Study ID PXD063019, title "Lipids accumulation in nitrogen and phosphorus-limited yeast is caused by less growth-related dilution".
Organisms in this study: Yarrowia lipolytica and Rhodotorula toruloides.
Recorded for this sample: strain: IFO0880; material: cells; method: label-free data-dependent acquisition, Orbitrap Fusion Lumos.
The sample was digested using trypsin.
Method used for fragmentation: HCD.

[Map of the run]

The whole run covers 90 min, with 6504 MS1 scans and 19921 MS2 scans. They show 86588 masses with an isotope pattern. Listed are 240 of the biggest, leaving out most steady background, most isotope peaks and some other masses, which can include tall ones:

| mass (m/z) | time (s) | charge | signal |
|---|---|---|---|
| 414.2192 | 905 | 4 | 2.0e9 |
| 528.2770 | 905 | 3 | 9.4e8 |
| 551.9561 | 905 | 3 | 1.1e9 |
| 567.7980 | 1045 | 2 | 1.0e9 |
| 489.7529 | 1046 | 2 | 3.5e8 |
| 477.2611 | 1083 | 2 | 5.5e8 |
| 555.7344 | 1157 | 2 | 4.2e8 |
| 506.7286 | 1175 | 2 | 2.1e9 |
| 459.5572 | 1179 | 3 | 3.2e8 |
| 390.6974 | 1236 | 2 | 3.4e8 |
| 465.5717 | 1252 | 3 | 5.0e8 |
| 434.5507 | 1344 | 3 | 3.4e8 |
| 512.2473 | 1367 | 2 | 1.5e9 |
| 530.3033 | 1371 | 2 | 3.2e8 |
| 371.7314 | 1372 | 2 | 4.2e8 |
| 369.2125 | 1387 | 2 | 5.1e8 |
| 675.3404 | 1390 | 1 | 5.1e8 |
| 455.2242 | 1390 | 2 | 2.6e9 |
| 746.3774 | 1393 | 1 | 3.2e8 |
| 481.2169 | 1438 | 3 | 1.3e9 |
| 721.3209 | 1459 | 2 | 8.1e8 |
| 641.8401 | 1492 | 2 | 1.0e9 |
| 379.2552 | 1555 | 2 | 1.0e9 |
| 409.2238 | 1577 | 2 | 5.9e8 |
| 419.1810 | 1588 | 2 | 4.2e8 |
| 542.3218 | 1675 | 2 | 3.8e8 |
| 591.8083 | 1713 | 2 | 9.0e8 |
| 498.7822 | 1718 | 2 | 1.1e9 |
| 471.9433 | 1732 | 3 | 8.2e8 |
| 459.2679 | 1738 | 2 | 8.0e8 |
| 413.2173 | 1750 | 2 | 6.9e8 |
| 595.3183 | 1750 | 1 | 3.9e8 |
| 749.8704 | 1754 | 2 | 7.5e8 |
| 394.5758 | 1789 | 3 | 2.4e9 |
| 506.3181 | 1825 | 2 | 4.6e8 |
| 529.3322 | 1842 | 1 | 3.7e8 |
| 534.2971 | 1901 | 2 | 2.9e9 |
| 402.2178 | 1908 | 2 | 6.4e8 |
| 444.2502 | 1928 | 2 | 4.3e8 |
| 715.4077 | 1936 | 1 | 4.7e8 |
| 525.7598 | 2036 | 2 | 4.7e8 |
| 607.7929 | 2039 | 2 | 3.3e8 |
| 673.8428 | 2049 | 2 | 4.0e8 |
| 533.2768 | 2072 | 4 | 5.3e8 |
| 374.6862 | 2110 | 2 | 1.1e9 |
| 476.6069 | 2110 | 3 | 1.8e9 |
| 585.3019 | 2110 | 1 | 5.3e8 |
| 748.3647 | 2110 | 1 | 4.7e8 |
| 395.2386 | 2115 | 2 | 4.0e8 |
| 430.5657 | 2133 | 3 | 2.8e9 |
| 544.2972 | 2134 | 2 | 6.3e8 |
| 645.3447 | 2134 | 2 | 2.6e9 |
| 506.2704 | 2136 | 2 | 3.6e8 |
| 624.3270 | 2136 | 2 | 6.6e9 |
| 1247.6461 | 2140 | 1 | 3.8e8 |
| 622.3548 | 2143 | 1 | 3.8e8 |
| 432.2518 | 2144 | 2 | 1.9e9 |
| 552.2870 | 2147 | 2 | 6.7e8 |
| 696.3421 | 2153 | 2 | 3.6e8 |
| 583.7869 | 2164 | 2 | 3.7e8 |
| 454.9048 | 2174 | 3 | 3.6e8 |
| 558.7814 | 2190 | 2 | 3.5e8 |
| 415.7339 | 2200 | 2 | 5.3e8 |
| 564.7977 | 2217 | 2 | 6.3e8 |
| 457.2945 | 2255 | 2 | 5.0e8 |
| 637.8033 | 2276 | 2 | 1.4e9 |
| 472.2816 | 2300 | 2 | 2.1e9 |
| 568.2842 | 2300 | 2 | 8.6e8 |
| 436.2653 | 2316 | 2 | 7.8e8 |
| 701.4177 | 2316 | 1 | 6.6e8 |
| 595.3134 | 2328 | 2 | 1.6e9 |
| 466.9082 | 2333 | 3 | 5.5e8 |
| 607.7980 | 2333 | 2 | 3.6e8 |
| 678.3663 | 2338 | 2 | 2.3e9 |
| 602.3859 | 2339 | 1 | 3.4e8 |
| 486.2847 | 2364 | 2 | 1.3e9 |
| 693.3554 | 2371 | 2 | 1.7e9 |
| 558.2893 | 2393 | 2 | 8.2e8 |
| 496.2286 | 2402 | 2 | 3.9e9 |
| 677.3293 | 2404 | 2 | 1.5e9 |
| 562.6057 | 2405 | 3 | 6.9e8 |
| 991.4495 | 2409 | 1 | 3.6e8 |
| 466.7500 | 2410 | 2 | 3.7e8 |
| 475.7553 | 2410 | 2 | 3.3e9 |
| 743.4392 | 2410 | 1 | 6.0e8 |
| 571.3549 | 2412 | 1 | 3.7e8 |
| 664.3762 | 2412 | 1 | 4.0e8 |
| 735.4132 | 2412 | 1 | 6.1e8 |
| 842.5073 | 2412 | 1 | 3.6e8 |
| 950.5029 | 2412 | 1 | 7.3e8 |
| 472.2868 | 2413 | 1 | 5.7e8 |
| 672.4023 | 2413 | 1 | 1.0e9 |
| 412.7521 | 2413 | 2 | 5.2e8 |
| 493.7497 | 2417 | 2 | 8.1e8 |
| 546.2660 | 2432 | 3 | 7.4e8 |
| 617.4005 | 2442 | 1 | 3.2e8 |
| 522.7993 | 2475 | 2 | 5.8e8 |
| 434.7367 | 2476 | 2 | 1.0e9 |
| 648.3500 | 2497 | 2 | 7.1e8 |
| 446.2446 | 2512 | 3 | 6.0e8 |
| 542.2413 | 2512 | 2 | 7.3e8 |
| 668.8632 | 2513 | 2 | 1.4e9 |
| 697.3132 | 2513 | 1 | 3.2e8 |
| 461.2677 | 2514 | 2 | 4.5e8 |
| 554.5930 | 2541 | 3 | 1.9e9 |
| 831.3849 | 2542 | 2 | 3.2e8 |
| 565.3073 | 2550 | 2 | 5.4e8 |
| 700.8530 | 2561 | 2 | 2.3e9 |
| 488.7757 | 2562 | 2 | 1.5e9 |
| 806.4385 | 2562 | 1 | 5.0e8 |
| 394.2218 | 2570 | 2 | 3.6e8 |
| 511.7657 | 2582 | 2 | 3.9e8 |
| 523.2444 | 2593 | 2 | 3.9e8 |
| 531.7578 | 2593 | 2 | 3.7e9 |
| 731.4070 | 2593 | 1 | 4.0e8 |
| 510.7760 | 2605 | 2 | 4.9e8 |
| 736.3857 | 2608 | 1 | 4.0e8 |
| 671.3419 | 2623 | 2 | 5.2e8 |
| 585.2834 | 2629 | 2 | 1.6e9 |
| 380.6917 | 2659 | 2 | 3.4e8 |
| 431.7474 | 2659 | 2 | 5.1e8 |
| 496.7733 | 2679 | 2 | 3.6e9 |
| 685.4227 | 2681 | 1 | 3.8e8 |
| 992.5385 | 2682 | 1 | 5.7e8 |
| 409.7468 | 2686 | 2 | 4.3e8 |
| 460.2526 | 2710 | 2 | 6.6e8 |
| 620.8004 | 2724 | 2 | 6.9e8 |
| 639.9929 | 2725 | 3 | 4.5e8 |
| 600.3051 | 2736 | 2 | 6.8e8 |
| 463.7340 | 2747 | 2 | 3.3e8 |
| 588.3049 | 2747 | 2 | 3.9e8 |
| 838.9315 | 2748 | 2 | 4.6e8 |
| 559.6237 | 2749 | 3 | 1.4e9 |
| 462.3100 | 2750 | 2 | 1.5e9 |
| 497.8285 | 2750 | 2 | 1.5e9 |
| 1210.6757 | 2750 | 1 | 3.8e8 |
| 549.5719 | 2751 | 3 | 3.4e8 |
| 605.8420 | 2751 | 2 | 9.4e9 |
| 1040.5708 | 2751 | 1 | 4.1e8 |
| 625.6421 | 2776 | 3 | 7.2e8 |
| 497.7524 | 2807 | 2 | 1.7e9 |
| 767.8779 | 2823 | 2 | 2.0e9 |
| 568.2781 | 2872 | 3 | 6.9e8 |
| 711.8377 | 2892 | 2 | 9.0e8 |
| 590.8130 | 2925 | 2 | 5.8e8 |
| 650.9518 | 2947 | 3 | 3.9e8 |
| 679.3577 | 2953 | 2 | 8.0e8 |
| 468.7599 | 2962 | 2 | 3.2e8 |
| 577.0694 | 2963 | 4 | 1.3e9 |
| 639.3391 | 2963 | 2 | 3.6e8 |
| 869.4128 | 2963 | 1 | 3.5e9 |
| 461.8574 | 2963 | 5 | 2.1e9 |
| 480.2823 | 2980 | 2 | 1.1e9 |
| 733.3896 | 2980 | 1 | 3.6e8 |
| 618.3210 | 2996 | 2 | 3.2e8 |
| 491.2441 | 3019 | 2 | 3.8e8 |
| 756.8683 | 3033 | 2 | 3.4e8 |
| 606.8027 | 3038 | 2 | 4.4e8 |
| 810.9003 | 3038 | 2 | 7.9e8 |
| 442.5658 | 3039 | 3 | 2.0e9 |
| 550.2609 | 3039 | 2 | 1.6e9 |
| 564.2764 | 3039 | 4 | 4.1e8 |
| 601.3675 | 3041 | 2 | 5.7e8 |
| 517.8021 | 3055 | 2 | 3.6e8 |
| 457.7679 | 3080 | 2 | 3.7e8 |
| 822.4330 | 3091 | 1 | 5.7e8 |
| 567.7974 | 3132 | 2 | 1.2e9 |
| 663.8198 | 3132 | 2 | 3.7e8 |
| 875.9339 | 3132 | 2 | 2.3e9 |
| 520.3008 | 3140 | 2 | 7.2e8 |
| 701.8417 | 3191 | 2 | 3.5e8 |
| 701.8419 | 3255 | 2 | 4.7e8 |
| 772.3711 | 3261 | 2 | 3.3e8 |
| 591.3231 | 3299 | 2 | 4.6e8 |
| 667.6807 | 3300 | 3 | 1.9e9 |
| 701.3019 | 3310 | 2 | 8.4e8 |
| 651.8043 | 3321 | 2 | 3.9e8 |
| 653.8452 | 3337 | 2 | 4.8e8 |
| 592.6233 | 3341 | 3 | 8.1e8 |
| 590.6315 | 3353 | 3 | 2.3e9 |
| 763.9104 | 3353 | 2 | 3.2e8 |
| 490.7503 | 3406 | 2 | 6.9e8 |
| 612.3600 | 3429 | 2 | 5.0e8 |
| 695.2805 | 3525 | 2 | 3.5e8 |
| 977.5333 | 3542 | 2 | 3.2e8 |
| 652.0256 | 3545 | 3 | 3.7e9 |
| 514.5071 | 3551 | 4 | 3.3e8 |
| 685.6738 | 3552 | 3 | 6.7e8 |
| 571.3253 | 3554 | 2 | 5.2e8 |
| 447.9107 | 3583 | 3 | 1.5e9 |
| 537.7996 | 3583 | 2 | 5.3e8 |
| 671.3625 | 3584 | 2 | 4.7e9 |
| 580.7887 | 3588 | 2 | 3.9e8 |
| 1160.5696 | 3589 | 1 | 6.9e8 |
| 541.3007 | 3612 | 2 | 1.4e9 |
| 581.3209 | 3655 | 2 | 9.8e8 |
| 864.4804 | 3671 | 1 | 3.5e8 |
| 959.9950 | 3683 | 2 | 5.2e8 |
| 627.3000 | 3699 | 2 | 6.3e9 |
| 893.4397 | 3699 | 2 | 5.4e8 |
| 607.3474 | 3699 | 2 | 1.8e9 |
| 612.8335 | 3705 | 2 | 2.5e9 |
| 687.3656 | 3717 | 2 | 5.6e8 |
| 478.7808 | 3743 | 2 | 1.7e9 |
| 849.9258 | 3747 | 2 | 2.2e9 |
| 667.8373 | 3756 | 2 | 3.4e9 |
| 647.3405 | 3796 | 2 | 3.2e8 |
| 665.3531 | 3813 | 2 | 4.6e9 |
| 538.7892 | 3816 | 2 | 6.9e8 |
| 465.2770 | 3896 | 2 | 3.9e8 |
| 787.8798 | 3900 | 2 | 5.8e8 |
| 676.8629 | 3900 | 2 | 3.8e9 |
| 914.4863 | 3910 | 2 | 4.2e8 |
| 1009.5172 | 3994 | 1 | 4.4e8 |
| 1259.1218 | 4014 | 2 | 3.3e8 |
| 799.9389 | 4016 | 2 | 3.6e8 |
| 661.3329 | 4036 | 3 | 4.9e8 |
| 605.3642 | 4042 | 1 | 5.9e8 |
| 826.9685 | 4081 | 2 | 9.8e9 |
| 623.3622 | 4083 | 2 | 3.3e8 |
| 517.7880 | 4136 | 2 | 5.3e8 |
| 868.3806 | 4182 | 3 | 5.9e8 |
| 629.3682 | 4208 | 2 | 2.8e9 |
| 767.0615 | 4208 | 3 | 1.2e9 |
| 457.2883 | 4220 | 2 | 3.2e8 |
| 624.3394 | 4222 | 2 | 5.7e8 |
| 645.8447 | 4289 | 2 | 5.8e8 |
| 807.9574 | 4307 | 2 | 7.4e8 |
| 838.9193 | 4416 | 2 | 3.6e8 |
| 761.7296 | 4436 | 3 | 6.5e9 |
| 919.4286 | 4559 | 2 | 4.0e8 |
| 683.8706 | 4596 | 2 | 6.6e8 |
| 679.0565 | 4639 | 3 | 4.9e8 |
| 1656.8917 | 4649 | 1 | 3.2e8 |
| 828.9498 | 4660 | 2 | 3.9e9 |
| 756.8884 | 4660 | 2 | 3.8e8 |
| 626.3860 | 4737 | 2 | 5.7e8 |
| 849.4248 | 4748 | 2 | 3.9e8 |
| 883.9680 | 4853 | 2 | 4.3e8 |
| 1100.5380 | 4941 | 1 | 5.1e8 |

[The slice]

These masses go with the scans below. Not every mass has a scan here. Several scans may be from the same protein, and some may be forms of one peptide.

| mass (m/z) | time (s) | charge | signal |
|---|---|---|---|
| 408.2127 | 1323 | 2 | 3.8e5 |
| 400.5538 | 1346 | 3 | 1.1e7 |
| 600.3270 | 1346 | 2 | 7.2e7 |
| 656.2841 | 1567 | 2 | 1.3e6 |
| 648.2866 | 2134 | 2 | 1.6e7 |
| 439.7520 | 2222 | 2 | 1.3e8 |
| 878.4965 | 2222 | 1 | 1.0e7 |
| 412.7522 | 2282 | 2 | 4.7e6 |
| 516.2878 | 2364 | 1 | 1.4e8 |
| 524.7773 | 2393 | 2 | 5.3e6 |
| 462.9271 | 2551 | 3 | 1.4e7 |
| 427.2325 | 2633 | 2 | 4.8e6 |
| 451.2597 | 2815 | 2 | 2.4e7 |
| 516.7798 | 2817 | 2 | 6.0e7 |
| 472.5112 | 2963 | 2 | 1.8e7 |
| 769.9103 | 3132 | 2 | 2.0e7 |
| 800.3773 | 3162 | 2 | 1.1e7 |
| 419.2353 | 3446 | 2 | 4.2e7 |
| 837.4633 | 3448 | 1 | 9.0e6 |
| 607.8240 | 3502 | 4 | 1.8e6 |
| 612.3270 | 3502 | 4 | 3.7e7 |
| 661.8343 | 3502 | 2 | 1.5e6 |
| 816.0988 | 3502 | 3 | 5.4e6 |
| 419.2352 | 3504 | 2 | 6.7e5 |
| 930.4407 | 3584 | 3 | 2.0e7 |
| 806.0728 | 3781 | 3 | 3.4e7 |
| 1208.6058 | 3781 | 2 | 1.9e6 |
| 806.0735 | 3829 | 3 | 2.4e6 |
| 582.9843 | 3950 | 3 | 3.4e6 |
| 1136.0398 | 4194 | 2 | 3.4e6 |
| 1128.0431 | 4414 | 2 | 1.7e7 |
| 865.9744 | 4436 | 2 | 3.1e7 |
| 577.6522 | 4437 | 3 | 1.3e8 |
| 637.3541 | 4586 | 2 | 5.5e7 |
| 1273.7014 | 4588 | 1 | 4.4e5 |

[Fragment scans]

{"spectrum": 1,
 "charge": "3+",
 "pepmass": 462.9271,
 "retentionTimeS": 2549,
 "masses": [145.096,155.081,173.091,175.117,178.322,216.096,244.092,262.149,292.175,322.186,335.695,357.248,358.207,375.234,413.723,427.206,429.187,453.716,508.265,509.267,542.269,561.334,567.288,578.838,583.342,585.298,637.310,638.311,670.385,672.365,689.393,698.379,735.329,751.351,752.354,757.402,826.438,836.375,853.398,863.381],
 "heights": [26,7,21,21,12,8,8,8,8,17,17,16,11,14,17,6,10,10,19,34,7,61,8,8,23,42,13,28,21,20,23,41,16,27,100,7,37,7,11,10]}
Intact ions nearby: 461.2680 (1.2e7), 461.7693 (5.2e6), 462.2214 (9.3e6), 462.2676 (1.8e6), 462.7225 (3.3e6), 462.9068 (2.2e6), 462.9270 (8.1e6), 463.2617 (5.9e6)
Plausible peptides:
1) TERPTIQVSLSR 99%
Identified fragments: 175.117 y1; 262.149 y2; 358.207 y3-17; 375.234 y3; 413.723 b7^2+; 561.334 y5; 567.288 b5-18; 578.838 y10^2+; 585.298 b5; 670.385 a6; 672.365 y6-17; 689.393 y6; 698.379 b6; 826.438 b7

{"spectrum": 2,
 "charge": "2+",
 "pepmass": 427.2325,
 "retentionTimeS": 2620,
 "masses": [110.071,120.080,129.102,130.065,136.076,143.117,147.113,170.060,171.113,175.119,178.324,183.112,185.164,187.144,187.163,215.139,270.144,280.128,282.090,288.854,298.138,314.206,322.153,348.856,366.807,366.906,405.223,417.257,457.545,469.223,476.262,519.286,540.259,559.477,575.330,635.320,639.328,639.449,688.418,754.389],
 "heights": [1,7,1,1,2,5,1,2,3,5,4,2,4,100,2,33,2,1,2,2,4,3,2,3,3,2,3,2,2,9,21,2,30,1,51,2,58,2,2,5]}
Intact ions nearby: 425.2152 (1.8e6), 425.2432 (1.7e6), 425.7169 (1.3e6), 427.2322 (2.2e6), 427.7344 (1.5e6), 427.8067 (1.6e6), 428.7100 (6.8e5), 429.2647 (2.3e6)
Plausible peptides:
1) TLVAFM[Oxidation]R 99%
Identified fragments: 120.080 imm. F; 143.117 VA-28 internal; 171.113 VA internal; 175.119 y1; 187.144 a2; 215.139 b2; 314.206 b3; 322.153 y2; 405.223 y3-64; 469.223 y3; 476.262 y4-64; 540.259 y4; 575.330 y5-64; 639.328 y5; 688.418 y6-64

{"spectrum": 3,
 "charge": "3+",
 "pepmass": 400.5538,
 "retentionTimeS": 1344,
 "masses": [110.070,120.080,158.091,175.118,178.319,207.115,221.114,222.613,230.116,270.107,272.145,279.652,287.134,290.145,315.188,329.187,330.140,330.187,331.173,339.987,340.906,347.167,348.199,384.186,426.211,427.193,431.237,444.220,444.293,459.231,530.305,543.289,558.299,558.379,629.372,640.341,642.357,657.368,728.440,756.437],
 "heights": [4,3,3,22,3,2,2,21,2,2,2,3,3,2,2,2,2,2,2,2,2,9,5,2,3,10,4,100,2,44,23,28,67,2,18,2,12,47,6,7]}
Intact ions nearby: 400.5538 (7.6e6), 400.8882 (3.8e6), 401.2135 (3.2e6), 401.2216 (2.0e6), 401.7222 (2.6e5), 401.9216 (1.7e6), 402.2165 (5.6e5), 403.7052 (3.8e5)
Plausible peptides:
1) RSSQVVVPGDR 99%
Identified fragments: 158.091 y1-17; 175.118 y1; 221.114 b4-18^2+; 222.613 y4^2+; 230.116 b4^2+; 270.107 PGD internal; 272.145 y5^2+; 279.652 b5^2+; 290.145 y2; 329.187 b6^2+; 330.140 y3-17; 331.173 b3; 347.167 y3; 426.211 y4-18; 427.193 y4-17; 431.237 a4; 444.220 y4; 459.231 b4; 530.305 a5; 543.289 y5; 558.299 b5; 629.372 a6; 640.341 b6-17; 642.357 y6; 657.368 b6; 728.440 a7; 756.437 b7

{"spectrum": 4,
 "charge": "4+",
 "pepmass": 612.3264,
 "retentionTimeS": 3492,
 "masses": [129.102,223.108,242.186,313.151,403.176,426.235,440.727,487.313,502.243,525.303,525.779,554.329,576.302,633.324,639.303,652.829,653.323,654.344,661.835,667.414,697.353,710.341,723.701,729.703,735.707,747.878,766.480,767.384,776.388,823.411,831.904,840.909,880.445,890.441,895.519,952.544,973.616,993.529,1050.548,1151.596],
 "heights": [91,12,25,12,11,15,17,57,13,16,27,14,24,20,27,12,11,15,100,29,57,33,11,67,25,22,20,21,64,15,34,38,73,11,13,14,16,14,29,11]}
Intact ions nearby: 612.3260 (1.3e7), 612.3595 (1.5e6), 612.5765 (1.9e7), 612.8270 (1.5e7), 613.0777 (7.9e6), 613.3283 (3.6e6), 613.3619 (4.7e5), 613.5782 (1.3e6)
Plausible peptides:
1) IKPGGTIVEGTAGNTGIGLAHVC[Nethylmaleimide]R 98%
Identified fragments: 242.186 b2; 313.151 PGGT internal; 403.176 y2; 426.235 PGGTI internal; 440.727 y7^2+; 502.243 y3; 525.303 PGGTIV internal; 525.779 y9^2+; 554.329 b6; 576.302 y10^2+; 633.324 y11^2+; 639.303 y4; 652.829 y12-18^2+; 653.323 y12-17^2+; 661.835 y12^2+; 667.414 b7; 697.353 y13^2+; 710.341 y5; 735.707 y22^3+; 747.878 y14^2+; 766.480 b8; 767.384 y15-18^2+; 776.388 y15^2+; 831.904 y16-18^2+; 840.909 y16^2+; 880.445 y7; 890.441 y17^2+; 895.519 b9; 952.544 b10; 993.529 y8; 1050.548 y9; 1151.596 y10

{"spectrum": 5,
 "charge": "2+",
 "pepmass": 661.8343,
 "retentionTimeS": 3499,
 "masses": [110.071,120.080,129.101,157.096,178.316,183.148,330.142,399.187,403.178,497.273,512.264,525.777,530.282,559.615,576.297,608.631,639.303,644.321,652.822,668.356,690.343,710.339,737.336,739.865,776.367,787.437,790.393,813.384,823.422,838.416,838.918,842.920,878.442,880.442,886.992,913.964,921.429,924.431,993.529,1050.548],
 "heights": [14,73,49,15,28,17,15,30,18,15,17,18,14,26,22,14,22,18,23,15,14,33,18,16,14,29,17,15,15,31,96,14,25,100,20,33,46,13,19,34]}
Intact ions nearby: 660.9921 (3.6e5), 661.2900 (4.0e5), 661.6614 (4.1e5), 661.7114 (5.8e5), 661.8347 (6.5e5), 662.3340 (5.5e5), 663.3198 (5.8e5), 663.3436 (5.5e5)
Compared with scan 4, this peptide measures about 1123.62 Da lighter. The two peak together, so the shorter may have broken off the longer in the ion source. The peaks in common include that scan's y2, y4, y5, y7, y8, y9, y9^2+ and y10^2+.
Plausible peptides:
1) GNTGIGLAHVC[Nethylmaleimide]R 99%
Identified fragments: 110.071 imm. H; 330.142 b4; 403.178 y2; 497.273 y8^2+; 525.777 y9^2+; 576.297 y10^2+; 639.303 y4; 652.822 precursor-18^2+; 710.339 y5; 823.422 y6; 880.442 y7; 993.529 y8; 1050.548 y9

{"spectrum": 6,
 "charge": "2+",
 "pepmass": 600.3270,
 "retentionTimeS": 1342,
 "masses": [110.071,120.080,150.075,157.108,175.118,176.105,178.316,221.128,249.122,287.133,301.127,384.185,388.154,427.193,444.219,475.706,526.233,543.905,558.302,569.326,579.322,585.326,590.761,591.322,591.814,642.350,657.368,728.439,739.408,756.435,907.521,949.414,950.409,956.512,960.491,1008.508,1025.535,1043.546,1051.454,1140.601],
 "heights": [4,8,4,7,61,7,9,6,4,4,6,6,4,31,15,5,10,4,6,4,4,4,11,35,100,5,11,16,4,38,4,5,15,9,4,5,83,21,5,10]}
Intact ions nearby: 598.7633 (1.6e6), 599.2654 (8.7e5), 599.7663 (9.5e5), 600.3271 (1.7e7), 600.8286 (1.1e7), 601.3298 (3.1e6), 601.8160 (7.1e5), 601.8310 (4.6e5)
The same neutral mass as scan 3, at another charge and at about the same time. Shared peaks include that scan's b5, b6, b7, y1, y4 and y6.
Plausible peptides:
1) RSSQVVVPGDR 99%
Identified fragments: 157.108 y1-18; 175.118 y1; 427.193 y4-17; 444.219 y4; 558.302 b5; 591.322 precursor-18^2+; 591.814 precursor-17^2+; 642.350 y6; 657.368 b6; 728.439 a7; 739.408 b7-17; 756.435 b7; 956.512 y9; 1008.508 b10-17; 1025.535 b10; 1043.546 y10

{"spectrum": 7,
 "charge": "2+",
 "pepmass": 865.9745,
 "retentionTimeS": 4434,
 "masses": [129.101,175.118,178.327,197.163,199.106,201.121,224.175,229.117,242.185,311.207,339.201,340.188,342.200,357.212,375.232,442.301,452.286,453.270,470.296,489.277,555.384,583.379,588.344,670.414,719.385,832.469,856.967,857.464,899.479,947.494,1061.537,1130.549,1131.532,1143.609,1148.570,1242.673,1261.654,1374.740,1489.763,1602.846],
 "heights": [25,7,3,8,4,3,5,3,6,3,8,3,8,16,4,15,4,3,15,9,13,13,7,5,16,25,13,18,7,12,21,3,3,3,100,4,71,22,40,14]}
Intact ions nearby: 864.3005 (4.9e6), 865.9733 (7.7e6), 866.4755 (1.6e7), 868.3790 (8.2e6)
Plausible peptides:
1) KLDILSNDIMVNSLR 99%
Identified fragments: 175.118 y1; 201.121 LS internal; 224.175 b2-18; 229.117 LD internal; 242.185 b2; 339.201 b3-18; 340.188 b3-17; 342.200 LDI internal; 357.212 b3; 375.232 y3; 442.301 a4; 452.286 b4-18; 453.270 b4-17; 470.296 b4; 489.277 y4; 555.384 a5; 583.379 b5; 588.344 y5; 670.414 b6; 719.385 y6; 832.469 y7; 856.967 precursor-18^2+; 857.464 precursor-17^2+; 899.479 b8; 947.494 y8; 1061.537 y9; 1130.549 y10-18; 1131.532 y10-17; 1143.609 b10; 1148.570 y10; 1242.673 b11; 1261.654 y11; 1374.740 y12; 1489.763 y13; 1602.846 y14

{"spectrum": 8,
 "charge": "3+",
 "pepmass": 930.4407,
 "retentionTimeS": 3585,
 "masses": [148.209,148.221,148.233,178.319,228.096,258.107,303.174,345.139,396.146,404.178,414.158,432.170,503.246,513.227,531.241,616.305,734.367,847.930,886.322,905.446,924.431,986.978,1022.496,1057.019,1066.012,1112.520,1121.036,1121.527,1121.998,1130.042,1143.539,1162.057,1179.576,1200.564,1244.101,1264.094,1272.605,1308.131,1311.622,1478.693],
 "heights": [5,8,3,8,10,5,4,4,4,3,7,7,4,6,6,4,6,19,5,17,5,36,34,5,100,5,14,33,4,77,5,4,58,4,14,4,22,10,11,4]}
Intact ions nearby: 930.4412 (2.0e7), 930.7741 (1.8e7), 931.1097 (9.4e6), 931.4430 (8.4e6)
Plausible peptides: none found

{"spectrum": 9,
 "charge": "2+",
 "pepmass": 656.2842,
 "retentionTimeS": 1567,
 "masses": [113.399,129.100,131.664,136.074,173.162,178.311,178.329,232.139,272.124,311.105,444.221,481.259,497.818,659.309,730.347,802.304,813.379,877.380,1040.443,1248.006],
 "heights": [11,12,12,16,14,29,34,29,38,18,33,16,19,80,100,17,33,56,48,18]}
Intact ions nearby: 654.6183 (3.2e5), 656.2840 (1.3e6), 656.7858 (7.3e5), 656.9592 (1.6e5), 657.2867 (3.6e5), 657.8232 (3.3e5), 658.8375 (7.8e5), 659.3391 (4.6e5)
Plausible peptides:
1) DGVYM[Oxidation]AGGTPDGR 99%
Identified fragments: 136.074 imm. Y; 232.139 y2; 272.124 b3; 311.105 YM[Oxidation] internal; 444.221 y4; 659.309 y7; 730.347 y8; 813.379 y9-64; 877.380 y9; 1040.443 y10

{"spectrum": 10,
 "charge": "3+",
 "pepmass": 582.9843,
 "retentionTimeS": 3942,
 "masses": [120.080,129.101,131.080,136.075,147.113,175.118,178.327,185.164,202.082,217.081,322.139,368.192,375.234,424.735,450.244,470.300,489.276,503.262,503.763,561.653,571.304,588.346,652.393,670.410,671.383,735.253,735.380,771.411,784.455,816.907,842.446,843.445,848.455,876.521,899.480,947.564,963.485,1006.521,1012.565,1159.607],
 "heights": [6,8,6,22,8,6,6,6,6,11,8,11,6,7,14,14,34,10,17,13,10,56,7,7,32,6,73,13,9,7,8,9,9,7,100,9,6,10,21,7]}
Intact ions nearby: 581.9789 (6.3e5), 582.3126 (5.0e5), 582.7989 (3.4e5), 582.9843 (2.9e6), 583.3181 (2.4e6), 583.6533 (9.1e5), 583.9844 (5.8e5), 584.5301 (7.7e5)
Compared with scan 7, the neutral mass is about 16.00 Da heavier. Shared peaks include scan 7's b4, b6, b8, y1, y3, y4 and y5. Moved by the same mass: that scan's b10 to 1159.607, y6 to 735.380, y8 to 963.485.
Plausible peptides:
1) KLDILSNDIM[Oxidation]VNSLR 99%
Identified fragments: 175.118 y1; 202.082 SN internal; 368.192 y6^2+; 375.234 y3; 424.735 y7^2+; 450.244 b8^2+; 470.300 b4; 489.276 y4; 561.653 precursor-64^3+; 571.304 b10-18^2+; 588.346 y5; 670.410 b6; 671.383 y6-64; 735.380 y6; 784.455 b7; 899.480 b8; 963.485 y8; 1012.565 b9; 1159.607 b10

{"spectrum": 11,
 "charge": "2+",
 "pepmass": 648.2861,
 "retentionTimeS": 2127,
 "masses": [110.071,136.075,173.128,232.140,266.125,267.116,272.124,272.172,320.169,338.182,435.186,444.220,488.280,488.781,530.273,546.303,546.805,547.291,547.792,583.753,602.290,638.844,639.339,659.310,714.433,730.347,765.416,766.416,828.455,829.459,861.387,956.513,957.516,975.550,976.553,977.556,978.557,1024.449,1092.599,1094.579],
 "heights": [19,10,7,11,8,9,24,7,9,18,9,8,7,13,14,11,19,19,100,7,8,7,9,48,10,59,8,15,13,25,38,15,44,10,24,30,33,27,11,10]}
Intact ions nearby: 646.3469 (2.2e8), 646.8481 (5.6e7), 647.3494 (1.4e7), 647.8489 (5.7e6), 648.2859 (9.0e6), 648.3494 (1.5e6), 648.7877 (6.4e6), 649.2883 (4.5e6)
Against scan 9, this peptide measures about 16.00 Da lighter. Recurring here: scan 9's b3, y2, y4, y7 and y8. Shifted by that mass: scan 9's y9 to 861.387, y10 to 1024.449.
Plausible peptides:
1) DGVYMAGGTPDGR 99%
Identified fragments: 136.075 imm. Y; 232.140 y2; 272.124 b3; 435.186 b4; 444.220 y4; 602.290 y6; 659.310 y7; 730.347 y8; 861.387 y9; 1024.449 y10

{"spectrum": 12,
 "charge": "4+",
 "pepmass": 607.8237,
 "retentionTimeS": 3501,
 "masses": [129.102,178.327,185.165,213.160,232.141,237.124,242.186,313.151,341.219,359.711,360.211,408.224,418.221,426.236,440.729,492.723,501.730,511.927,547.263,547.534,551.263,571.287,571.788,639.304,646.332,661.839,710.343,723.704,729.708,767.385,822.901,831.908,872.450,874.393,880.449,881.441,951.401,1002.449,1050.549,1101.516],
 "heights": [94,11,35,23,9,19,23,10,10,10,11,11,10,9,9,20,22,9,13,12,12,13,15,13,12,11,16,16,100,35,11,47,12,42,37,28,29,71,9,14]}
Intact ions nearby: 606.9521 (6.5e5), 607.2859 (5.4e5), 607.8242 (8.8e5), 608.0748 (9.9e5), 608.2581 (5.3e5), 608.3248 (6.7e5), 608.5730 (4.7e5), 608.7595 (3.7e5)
Plausible peptides:
1) IKPGGTIVEGT[Dehydrated]AGNTGIGLAHVC[Nethylmaleimide]R 35%
2) something else 65%
Identified fragments: 242.186 b2; 313.151 PGGT internal; 341.219 GIGL internal; 426.236 PGGTI internal; 440.729 y7^2+; 511.927 y15^3+; 547.534 y22^4+; 639.304 y4; 661.839 y12^2+; 710.343 y5; 729.708 y22^3+; 767.385 y15^2+; 822.901 y16-18^2+; 831.908 y16^2+; 880.449 y7; 881.441 y17^2+; 1050.549 y9

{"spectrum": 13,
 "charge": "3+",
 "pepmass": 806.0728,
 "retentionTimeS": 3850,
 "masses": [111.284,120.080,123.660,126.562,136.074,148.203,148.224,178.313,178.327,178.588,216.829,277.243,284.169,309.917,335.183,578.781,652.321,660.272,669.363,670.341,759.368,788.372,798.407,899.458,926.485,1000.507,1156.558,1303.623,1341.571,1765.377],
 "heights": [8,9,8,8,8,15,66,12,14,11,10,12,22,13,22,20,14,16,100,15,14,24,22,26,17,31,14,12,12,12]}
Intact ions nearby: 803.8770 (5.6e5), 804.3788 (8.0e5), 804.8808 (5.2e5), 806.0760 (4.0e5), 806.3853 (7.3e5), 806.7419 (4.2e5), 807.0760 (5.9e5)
Plausible peptides:
1) LRQDTAQIDDFLTTEPAPASAR 90%
Identified fragments: 120.080 imm. F; 335.183 y7^2+; 578.781 b10^2+; 652.321 b11^2+; 669.363 y7; 798.407 y8; 899.458 y9; 1000.507 y10; 1156.558 b10; 1303.623 b11

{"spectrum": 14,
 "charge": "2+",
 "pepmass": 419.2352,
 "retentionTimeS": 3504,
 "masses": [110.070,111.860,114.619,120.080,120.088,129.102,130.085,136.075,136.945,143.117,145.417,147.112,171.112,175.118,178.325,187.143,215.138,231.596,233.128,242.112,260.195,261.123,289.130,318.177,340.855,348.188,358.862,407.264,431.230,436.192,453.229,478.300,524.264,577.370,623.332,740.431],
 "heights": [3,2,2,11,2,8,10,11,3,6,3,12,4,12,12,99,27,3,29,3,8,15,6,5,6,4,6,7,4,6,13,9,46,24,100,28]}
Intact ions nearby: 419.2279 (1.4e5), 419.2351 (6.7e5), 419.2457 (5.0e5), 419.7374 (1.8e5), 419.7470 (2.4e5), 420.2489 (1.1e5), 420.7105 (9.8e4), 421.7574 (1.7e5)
Against scan 2, the neutral mass is about 15.99 Da lighter. Shared peaks include that scan's b2 and y1. Moved by the same mass: scan 2's y3 to 453.229, y4 to 524.264, y5 to 623.332.
Plausible peptides:
1) TLVAFMR 90%
Identified fragments: 120.080 imm. F; 143.117 VA-28 internal; 171.112 VA internal; 175.118 y1; 187.143 a2; 215.138 b2; 289.130 y2-17; 453.229 y3; 524.264 y4; 623.332 y5

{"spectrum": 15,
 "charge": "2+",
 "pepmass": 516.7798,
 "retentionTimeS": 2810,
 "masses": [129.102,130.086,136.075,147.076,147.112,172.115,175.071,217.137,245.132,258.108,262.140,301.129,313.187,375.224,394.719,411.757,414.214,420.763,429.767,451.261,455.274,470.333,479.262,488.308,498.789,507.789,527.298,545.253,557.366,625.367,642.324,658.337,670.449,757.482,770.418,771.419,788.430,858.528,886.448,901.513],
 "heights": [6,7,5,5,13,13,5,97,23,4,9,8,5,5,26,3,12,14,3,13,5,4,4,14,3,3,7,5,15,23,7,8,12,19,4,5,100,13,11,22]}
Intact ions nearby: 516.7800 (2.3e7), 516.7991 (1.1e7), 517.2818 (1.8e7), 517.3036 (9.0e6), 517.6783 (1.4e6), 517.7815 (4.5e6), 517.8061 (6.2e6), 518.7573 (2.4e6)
Plausible peptides:
1) MIYHLLDK 99%
Identified fragments: 129.102 y1-18; 130.086 y1-17; 136.075 imm. Y; 147.112 y1; 217.137 a2; 245.132 b2; 262.140 y2; 301.129 YH internal; 313.187 y5^2+; 375.224 y3; 394.719 y6^2+; 414.214 IYH internal; 451.261 y7^2+; 479.262 HLLD internal; 488.308 y4; 527.298 IYHL internal; 545.253 b4; 625.367 y5; 658.337 b5; 770.418 y6-18; 771.419 b6; 788.430 y6; 886.448 b7; 901.513 y7

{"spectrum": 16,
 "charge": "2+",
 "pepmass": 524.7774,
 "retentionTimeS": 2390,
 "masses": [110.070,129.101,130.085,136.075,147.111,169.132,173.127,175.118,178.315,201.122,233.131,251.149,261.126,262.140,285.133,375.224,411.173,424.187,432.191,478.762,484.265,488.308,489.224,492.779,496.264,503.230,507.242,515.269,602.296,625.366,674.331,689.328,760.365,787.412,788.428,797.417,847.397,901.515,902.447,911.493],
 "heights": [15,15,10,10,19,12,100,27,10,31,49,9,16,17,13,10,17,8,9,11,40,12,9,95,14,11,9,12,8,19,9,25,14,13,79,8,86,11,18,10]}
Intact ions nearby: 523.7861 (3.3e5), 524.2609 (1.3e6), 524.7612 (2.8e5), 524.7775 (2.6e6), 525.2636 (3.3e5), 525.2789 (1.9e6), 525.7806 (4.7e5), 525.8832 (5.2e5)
Against scan 15, the neutral mass is about 16.00 Da heavier. Recurring here: scan 15's y1, y2, y3, y4, y5, y6 and y7. Moved by the same mass: that scan's b2 to 261.126, b5 to 674.331, b6 to 787.412, b7 to 902.447.
Plausible peptides:
1) M[Oxidation]IYHLLDK 99%
Identified fragments: 110.070 imm. H; 129.101 y1-18; 130.085 y1-17; 136.075 imm. Y; 147.111 y1; 233.131 a2; 261.126 b2; 262.140 y2; 375.224 y3; 424.187 b3; 488.308 y4; 492.779 precursor-64^2+; 625.366 y5; 674.331 b5; 787.412 b6; 788.428 y6; 901.515 y7; 902.447 b7

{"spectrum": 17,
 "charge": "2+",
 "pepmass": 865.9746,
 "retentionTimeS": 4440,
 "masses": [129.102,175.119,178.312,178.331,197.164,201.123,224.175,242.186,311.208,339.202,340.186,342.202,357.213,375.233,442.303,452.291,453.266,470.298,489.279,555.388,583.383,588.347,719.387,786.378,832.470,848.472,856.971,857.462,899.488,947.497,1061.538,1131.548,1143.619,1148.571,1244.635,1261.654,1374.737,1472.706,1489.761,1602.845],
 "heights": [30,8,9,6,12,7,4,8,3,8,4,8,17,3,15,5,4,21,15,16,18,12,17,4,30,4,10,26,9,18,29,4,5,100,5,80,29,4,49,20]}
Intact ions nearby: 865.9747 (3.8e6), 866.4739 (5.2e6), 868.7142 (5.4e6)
Same precursor as scan 7 and at about the same time. Shared peaks include that scan's y7, y8, y9, y10, y11, y12, y13 and y14.
Plausible peptides:
1) KLDILSNDIMVNSLR 99%
Identified fragments: 175.119 y1; 201.123 LS internal; 224.175 b2-18; 242.186 b2; 339.202 b3-18; 340.186 b3-17; 342.202 LDI internal; 357.213 b3; 375.233 y3; 442.303 a4; 452.291 b4-18; 453.266 b4-17; 470.298 b4; 489.279 y4; 555.388 a5; 583.383 b5; 588.347 y5; 719.387 y6; 832.470 y7; 856.971 precursor-18^2+; 857.462 precursor-17^2+; 899.488 b8; 947.497 y8; 1061.538 y9; 1131.548 y10-17; 1143.619 b10; 1148.571 y10; 1244.635 y11-17; 1261.654 y11; 1374.737 y12; 1489.761 y13; 1602.845 y14

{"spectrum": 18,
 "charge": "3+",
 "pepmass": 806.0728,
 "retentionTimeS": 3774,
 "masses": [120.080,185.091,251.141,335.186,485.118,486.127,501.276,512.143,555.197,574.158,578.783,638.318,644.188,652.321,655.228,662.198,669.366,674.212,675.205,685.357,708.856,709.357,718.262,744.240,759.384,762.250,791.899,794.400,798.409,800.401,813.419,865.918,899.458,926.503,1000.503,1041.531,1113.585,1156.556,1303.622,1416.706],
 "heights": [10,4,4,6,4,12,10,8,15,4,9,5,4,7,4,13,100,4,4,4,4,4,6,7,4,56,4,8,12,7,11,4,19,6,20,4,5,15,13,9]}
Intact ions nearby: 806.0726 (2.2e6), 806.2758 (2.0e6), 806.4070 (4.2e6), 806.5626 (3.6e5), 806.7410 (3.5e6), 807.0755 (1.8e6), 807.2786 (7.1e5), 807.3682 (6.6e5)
Same precursor as scan 13. The peaks in common include that scan's b10^2+, b11, b11^2+, y7, y7^2+, y8, y9 and y10.
Plausible peptides:
1) LRQDTAQIDDFLTTEPAPASAR 99%
Identified fragments: 120.080 imm. F; 251.141 y5^2+; 335.186 y7^2+; 501.276 y5; 578.783 b10^2+; 652.321 b11^2+; 669.366 y7; 685.357 b6; 708.856 b12^2+; 709.357 b12^2+ iso1; 759.384 b13^2+; 798.409 y8; 800.401 precursor-17^3+; 813.419 b7; 865.918 b15-17^2+; 899.458 y9; 926.503 b8; 1000.503 y10; 1041.531 b9; 1113.585 y11; 1156.556 b10; 1303.622 b11; 1416.706 b12

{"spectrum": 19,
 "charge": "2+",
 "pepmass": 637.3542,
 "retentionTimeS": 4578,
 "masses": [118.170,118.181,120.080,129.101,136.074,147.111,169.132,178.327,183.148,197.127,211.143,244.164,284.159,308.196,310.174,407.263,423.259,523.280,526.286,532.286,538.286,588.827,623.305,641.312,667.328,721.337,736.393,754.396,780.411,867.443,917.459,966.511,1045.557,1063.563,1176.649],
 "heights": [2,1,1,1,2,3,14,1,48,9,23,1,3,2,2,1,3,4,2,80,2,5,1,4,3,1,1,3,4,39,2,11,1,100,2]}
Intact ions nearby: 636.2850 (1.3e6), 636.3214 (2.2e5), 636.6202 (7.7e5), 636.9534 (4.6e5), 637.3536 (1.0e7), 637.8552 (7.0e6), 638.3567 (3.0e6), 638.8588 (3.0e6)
Plausible peptides:
1) PLPVSLEDLYK 99%
Identified fragments: 129.101 y1-18; 136.074 imm. Y; 147.111 y1; 169.132 PV-28 internal; 183.148 a2; 197.127 PV internal; 211.143 b2; 284.159 PVS internal; 308.196 b3; 310.174 y2; 407.263 b4; 423.259 y3; 523.280 y9-18^2+; 526.286 PVSLE internal; 532.286 y9^2+; 538.286 y4; 588.827 y10^2+; 641.312 PVSLED internal; 667.328 y5; 780.411 y6; 867.443 y7; 966.511 y8; 1045.557 y9-18; 1063.563 y9; 1176.649 y10

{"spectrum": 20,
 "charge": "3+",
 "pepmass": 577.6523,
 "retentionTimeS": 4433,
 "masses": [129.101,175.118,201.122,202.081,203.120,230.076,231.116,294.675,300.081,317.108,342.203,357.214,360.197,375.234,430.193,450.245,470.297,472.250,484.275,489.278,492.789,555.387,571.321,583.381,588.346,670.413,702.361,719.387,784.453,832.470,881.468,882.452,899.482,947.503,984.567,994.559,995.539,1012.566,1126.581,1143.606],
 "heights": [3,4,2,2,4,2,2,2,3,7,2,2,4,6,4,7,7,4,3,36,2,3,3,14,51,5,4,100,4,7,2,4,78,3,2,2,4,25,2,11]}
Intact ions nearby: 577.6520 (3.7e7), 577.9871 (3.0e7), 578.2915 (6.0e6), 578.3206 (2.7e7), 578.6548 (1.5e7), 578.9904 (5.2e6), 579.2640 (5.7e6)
The same neutral mass as scan 17, at another charge and at about the same time. The peaks in common include that scan's b10, y1, y3, y4, y5, y6, y7 and y8.
Plausible peptides:
1) KLDILSNDIMVNSLR 99%
Identified fragments: 175.118 y1; 201.122 LS internal; 202.081 SN internal; 203.120 MV-28 internal; 230.076 ND internal; 231.116 MV internal; 294.675 y5^2+; 317.108 SND internal; 342.203 LDI internal; 357.214 b3; 360.197 y6^2+; 375.234 y3; 430.193 LSND internal; 450.245 b8^2+; 470.297 b4; 472.250 y4-17; 489.278 y4; 555.387 a5; 571.321 y5-17; 583.381 b5; 588.346 y5; 670.413 b6; 702.361 y6-17; 719.387 y6; 784.453 b7; 832.470 y7; 881.468 b8-18; 882.452 b8-17; 899.482 b8; 947.503 y8; 984.567 a9; 994.559 b9-18; 995.539 b9-17; 1012.566 b9; 1126.581 b10-17; 1143.606 b10

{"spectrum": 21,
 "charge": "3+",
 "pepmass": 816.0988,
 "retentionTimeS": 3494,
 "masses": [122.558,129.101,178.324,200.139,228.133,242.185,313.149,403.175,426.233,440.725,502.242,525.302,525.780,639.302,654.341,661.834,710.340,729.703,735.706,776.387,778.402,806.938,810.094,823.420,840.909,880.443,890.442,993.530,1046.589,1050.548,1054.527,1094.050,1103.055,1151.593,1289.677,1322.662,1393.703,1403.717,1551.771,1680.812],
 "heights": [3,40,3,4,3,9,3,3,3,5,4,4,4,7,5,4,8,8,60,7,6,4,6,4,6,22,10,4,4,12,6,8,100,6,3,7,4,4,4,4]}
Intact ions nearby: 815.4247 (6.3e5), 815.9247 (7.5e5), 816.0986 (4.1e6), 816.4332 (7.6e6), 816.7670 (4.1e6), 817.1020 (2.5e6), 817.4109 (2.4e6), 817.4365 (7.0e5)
The same neutral mass as scan 4, in a different charge state and at about the same time. Shared peaks include scan 4's y9, y9^2+, y10, y12^2+, y15^2+, y16^2+, y17^2+ and y22^3+.
Plausible peptides:
1) IKPGGTIVEGTAGNTGIGLAHVC[Nethylmaleimide]R 99%
Identified fragments: 228.133 GIG internal; 242.185 b2; 313.149 PGGT internal; 403.175 y2; 426.233 PGGTI internal; 440.725 y7^2+; 502.242 y3; 525.302 PGGTIV internal; 525.780 y9^2+; 639.302 y4; 661.834 y12^2+; 710.340 y5; 735.706 y22^3+; 776.387 y15^2+; 778.402 y23^3+; 810.094 precursor-18^3+; 823.420 y6; 840.909 y16^2+; 880.443 y7; 890.442 y17^2+; 993.530 y8; 1050.548 y9; 1054.527 y21^2+; 1094.050 y22-18^2+; 1103.055 y22^2+; 1151.593 y10; 1322.662 y12; 1393.703 y13; 1551.771 y15; 1680.812 y16

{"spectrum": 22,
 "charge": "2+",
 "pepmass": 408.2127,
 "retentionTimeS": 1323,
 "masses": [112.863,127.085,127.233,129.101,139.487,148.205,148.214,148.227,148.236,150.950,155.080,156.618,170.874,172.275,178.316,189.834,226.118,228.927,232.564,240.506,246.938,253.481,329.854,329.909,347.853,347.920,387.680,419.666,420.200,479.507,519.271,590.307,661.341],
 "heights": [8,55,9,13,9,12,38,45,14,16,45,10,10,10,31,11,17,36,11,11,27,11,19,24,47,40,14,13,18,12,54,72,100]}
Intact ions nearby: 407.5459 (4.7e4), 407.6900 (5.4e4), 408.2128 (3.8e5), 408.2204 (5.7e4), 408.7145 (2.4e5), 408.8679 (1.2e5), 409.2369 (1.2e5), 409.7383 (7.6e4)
Plausible peptides:
1) GPAAVNMR 99%
Identified fragments: 127.085 a2; 155.080 b2; 226.118 b3; 420.200 y3; 519.271 y4; 590.307 y5; 661.341 y6

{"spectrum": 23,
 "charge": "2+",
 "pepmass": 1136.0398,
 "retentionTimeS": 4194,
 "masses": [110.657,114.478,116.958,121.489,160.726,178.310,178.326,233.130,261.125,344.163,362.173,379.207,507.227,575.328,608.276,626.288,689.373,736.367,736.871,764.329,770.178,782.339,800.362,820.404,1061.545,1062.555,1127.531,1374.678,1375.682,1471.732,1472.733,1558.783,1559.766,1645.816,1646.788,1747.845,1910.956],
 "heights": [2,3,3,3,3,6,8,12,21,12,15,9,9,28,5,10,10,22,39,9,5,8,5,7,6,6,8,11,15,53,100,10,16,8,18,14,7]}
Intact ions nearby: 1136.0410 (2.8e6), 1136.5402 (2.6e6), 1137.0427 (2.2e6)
Plausible peptides:
1) M[Oxidation]LTYTSSPPSEQIMNPVGFR 99%
Identified fragments: 233.130 a2; 261.125 b2; 344.163 b3-18; 362.173 b3; 379.207 y3; 507.227 b4-18; 575.328 y5; 608.276 b5-18; 626.288 b5; 689.373 y6; 736.367 y13^2+; 736.871 y13^2+ iso1; 782.339 b7-18; 800.362 b7; 820.404 y7; 1061.545 y9; 1062.555 y9 iso1; 1127.531 precursor-17^2+; 1374.678 y12; 1375.682 y12 iso1; 1471.732 y13; 1558.783 y14; 1645.816 y15

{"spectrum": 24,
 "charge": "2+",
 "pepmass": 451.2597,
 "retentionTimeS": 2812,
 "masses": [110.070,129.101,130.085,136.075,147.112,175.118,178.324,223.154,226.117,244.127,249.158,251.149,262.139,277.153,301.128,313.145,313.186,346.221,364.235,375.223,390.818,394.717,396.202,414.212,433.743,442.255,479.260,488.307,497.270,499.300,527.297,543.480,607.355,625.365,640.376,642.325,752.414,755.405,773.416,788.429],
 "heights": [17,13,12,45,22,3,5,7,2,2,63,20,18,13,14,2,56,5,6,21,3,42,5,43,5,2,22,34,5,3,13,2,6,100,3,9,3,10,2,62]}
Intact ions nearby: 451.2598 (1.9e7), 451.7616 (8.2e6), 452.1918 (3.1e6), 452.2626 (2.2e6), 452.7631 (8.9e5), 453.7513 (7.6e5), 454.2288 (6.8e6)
Relative to scan 15, this peptide measures about 131.04 Da lighter. The two peak together, so the shorter may have broken off the longer in the ion source. Recurring here: that scan's y1, y2, y3, y4, y5, y5^2+, y6 and y6^2+. Moved by the same mass: scan 15's b4 to 414.212 (b3 here), b5 to 527.297 (b4 here), b6 to 640.376 (b5 here), b7 to 755.405 (b6 here).
Plausible peptides:
1) IYHLLDK 99%
Identified fragments: 110.070 imm. H; 129.101 y1-18; 130.085 y1-17; 136.075 imm. Y; 147.112 y1; 223.154 HL-28 internal; 244.127 y2-18; 249.158 a2; 251.149 HL internal; 262.139 y2; 277.153 b2; 301.128 YH internal; 313.186 y5^2+; 364.235 HLL internal; 375.223 y3; 394.717 y6^2+; 396.202 b3-18; 414.212 b3; 442.255 precursor-18^2+; 479.260 HLLD internal; 488.307 y4; 499.300 a4; 527.297 b4; 607.355 y5-18; 625.365 y5; 640.376 b5; 755.405 b6; 788.429 y6

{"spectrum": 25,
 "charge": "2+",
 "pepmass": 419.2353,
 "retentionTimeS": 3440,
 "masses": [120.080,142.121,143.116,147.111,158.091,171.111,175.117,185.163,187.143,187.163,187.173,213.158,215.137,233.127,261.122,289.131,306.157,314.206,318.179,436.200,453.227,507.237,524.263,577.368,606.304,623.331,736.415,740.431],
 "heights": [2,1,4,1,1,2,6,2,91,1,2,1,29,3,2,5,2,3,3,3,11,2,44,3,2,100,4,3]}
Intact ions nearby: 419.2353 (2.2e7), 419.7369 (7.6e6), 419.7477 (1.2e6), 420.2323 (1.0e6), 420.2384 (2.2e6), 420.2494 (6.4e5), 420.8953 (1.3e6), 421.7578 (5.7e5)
Same precursor as scan 14. The peaks in common include that scan's b2, y1, y3, y4 and y5.
Plausible peptides:
1) TLVAFMR 99%
Identified fragments: 120.080 imm. F; 143.116 VA-28 internal; 158.091 y1-17; 171.111 VA internal; 175.117 y1; 185.163 LV-28 internal; 187.143 a2; 213.158 LV internal; 215.137 b2; 289.131 y2-17; 306.157 y2; 314.206 b3; 318.179 VAF internal; 436.200 y3-17; 453.227 y3; 507.237 y4-17; 524.263 y4; 606.304 y5-17; 623.331 y5; 736.415 y6

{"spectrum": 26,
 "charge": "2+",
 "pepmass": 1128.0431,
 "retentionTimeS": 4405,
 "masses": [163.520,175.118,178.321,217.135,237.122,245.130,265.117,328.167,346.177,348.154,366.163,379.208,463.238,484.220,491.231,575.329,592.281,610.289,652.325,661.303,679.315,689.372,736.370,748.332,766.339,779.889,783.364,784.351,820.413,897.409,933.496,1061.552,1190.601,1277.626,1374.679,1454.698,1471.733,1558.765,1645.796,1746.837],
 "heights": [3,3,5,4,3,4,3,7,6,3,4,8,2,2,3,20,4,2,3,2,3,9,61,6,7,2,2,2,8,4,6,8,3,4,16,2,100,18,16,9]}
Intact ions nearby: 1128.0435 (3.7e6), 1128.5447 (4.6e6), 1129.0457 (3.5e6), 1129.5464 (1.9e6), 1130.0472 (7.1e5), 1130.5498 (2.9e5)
Relative to scan 23, the neutral mass is about 15.99 Da lighter. The peaks in common include that scan's y6, y7, y9, y12, y13, y13^2+, y14 and y15. Shifted by that mass: scan 23's b2 to 245.130, b3 to 346.177, b5 to 610.289, b7 to 784.351.
Plausible peptides:
1) MLTYTSSPPSEQIMNPVGFR 99%
Identified fragments: 175.118 y1; 217.135 a2; 237.122 TY-28 internal; 245.130 b2; 265.117 TY internal; 328.167 b3-18; 346.177 b3; 348.154 TYT-18 internal; 366.163 TYT internal; 379.208 y3; 491.231 b4-18; 575.329 y5; 592.281 b5-18; 610.289 b5; 652.325 PPSEQI internal; 679.315 b6-18; 689.372 y6; 736.370 y13^2+; 766.339 b7-18; 779.889 y14^2+; 784.351 b7; 820.413 y7; 933.496 y8; 1061.552 y9; 1190.601 y10; 1277.626 y11; 1374.679 y12; 1454.698 y13-17; 1471.733 y13; 1558.765 y14; 1645.796 y15; 1746.837 y16

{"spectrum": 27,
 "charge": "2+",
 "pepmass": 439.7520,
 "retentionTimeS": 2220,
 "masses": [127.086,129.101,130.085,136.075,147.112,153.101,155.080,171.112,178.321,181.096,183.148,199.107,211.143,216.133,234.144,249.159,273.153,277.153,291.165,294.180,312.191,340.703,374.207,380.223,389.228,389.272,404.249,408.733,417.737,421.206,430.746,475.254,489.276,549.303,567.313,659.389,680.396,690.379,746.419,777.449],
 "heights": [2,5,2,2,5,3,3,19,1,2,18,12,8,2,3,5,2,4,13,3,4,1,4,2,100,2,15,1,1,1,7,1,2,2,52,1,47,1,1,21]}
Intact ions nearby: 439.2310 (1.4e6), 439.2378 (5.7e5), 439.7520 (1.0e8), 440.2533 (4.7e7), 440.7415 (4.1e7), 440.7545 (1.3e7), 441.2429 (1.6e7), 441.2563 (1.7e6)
Plausible peptides:
1) TPIYLGSK 99%
Identified fragments: 129.101 y1-18; 130.085 y1-17; 136.075 imm. Y; 147.112 y1; 171.112 a2; 181.096 b2-18; 183.148 PI-28 internal; 199.107 b2; 211.143 PI internal; 216.133 y2-18; 234.144 y2; 249.159 IY-28 internal; 273.153 y3-18; 277.153 IY internal; 291.165 y3; 294.180 b3-18; 312.191 b3; 340.703 y6^2+; 374.207 PIY internal; 380.223 y7-18^2+; 389.228 y7^2+; 404.249 y4; 421.206 YLGS internal; 430.746 precursor-18^2+; 475.254 b4; 549.303 y5-18; 567.313 y5; 680.396 y6; 777.449 y7

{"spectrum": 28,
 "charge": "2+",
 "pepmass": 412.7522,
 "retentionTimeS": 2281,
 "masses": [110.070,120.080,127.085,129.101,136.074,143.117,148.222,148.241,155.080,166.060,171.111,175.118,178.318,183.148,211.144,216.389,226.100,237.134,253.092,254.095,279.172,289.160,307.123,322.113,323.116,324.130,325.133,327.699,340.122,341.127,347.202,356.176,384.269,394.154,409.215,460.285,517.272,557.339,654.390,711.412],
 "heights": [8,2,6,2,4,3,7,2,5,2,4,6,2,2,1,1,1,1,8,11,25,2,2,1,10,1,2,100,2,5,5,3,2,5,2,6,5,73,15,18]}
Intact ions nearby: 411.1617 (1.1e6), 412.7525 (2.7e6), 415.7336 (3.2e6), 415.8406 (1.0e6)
Plausible peptides:
1) LGPPITAR 95%
Identified fragments: 127.085 GP-28 internal; 143.117 a2; 155.080 GP internal; 171.111 b2; 175.118 y1; 183.148 PI-28 internal; 211.144 PI internal; 279.172 y5^2+; 327.699 y6^2+; 347.202 y3; 460.285 y4; 557.339 y5; 654.390 y6; 711.412 y7

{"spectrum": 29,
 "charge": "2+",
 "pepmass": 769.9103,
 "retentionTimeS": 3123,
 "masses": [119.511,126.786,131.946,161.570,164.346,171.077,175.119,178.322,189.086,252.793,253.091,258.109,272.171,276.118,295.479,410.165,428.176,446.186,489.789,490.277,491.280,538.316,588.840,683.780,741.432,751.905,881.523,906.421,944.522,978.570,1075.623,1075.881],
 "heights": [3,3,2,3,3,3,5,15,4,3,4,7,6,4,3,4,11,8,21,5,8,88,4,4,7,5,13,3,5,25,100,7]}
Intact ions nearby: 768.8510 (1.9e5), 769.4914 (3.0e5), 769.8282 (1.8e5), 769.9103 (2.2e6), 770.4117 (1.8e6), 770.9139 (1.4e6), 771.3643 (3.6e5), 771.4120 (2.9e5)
Plausible peptides:
1) TSSSTPPPVSNIVPR 99%
Identified fragments: 171.077 b2-18; 175.119 y1; 189.086 b2; 258.109 b3-18; 272.171 y2; 276.118 b3; 446.186 b5-18; 489.789 y9^2+; 538.316 y10^2+; 588.840 y11^2+; 881.523 y8; 978.570 y9; 1075.623 y10

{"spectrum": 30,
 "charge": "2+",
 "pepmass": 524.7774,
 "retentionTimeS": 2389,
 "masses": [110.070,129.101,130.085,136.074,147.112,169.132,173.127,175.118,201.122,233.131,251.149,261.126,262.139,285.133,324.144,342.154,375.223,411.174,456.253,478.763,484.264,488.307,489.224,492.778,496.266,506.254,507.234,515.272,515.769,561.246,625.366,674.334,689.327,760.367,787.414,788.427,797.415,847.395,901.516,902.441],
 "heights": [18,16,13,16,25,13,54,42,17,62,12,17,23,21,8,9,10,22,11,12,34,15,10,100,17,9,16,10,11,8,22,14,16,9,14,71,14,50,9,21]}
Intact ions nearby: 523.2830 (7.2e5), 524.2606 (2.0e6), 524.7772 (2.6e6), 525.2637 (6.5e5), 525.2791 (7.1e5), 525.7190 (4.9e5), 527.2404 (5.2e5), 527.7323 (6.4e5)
Same precursor as scan 16 and at about the same time. Shared peaks include scan 16's b7, y1, y2, y3, y4, y5, y6 and y7.
Plausible peptides:
1) M[Oxidation]IYHLLDK 99%
Identified fragments: 110.070 imm. H; 129.101 y1-18; 130.085 y1-17; 136.074 imm. Y; 147.112 y1; 233.131 a2; 251.149 HL internal; 261.126 b2; 262.139 y2; 375.223 y3; 488.307 y4; 492.778 precursor-64^2+; 515.769 precursor-18^2+; 561.246 b4; 625.366 y5; 674.334 b5; 787.414 b6; 788.427 y6; 901.516 y7; 902.441 b7

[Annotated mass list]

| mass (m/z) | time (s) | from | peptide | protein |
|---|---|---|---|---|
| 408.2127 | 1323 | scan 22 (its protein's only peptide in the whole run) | GPAAVNMR | Uncharacterized protein (A0A0K3CH97) (rests on one peptide) |
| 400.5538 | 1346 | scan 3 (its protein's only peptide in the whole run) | RSSQVVVPGDR | DNA-directed RNA polymerases I and III subunit RPAC1 (A0A0K3CPU6) (rests on one peptide) |
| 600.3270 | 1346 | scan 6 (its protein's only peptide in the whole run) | RSSQVVVPGDR | DNA-directed RNA polymerases I and III subunit RPAC1 (A0A0K3CPU6) (rests on one peptide) |
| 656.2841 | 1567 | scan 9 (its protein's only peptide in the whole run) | DGVYM[Oxidation]AGGTPDGR | Pre-rRNA-processing protein IPI3 (A0A2S9ZZI1) (rests on one peptide) |
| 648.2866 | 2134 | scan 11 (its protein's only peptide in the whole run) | DGVYMAGGTPDGR | Pre-rRNA-processing protein IPI3 (A0A2S9ZZI1) (rests on one peptide) |
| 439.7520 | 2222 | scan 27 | TPIYLGSK | Fructose-1,6-bisphosphatase (A0A0K3CLG1) |
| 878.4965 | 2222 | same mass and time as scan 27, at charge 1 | TPIYLGSK | Fructose-1,6-bisphosphatase (A0A0K3CLG1) |
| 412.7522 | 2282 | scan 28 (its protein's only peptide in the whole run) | LGPPITAR | ABC1 family-domain containing protein (A0A2S9ZZD9) (rests on one peptide) |
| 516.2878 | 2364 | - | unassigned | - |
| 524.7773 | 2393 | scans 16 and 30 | M[Oxidation]IYHLLDK | Cysteine synthase 1 (A0A2T0AF42) |
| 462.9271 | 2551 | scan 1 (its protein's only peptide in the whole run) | TERPTIQVSLSR | D-lactate dehydrogenase (cytochrome) (A0A0K3CBV1) (rests on one peptide) |
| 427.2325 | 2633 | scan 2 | TLVAFM[Oxidation]R | phosphoserine transaminase (A0A0K3CE89) |
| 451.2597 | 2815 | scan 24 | IYHLLDK | Cysteine synthase 1 (A0A2T0AF42) |
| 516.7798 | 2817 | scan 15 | MIYHLLDK | Cysteine synthase 1 (A0A2T0AF42) |
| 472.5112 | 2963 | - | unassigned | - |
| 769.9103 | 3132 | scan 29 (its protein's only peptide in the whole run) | TSSSTPPPVSNIVPR | non-specific serine/threonine protein kinase (A0A0K3CLW8) (rests on one peptide) |
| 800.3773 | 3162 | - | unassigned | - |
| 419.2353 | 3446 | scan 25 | TLVAFMR | phosphoserine transaminase (A0A0K3CE89) |
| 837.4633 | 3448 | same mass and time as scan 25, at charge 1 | TLVAFMR | phosphoserine transaminase (A0A0K3CE89) |
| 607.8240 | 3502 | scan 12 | IKPGGTIVEGT[Dehydrated]AGNTGIGLAHVC[Nethylmaleimide]R (only a guess) | Cysteine synthase 1 (A0A2T0AF42), if the peptide is right |
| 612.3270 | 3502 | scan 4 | IKPGGTIVEGTAGNTGIGLAHVC[Nethylmaleimide]R | Cysteine synthase 1 (A0A2T0AF42) |
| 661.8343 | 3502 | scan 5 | GNTGIGLAHVC[Nethylmaleimide]R | Cysteine synthase 1 (A0A2T0AF42) |
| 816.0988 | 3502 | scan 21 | IKPGGTIVEGTAGNTGIGLAHVC[Nethylmaleimide]R | Cysteine synthase 1 (A0A2T0AF42) |
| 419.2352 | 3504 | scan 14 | TLVAFMR | phosphoserine transaminase (A0A0K3CE89) |
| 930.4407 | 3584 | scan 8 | unassigned | - |
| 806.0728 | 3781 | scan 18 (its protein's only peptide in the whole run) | LRQDTAQIDDFLTTEPAPASAR | Lipoyl synthase, mitochondrial (A0A0K3CDC3) (rests on one peptide) |
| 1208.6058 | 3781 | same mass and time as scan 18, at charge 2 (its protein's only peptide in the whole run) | LRQDTAQIDDFLTTEPAPASAR | Lipoyl synthase, mitochondrial (A0A0K3CDC3) (rests on one peptide) |
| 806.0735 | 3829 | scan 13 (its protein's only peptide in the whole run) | LRQDTAQIDDFLTTEPAPASAR | Lipoyl synthase, mitochondrial (A0A0K3CDC3) (rests on one peptide) |
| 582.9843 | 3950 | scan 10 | KLDILSNDIM[Oxidation]VNSLR | Fructose-1,6-bisphosphatase (A0A0K3CLG1) |
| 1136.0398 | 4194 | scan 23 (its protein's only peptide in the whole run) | M[Oxidation]LTYTSSPPSEQIMNPVGFR | Mannose-6-phosphate isomerase (A0A0K3C6T1) (rests on one peptide) |
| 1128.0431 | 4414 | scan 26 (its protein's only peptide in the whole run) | MLTYTSSPPSEQIMNPVGFR | Mannose-6-phosphate isomerase (A0A0K3C6T1) (rests on one peptide) |
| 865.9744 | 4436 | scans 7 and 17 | KLDILSNDIMVNSLR | Fructose-1,6-bisphosphatase (A0A0K3CLG1) |
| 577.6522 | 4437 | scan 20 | KLDILSNDIMVNSLR | Fructose-1,6-bisphosphatase (A0A0K3CLG1) |
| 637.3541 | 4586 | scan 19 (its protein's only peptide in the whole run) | PLPVSLEDLYK | DnaJ family protein (A0A511KRG8) (rests on one peptide) |
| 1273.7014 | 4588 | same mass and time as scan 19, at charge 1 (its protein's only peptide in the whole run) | PLPVSLEDLYK | DnaJ family protein (A0A511KRG8) (rests on one peptide) |

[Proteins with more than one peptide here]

- Scans 4, 5, 15, 16, 21, 24 and 30: 4 peptides of Cysteine synthase 1 (AAT19DRAFT_12031, A0A2T0AF42). These scans cover residues 106-129 and 311-318 of its 388 residues. Scan 12 may belong here too.
- Scans 7, 10, 17, 20 and 27: 2 peptides of Fructose-1,6-bisphosphatase (FGENESH: predicted gene_7.297, A0A0K3CLG1). These scans cover residues 78-92 and 319-326 of its 339 residues.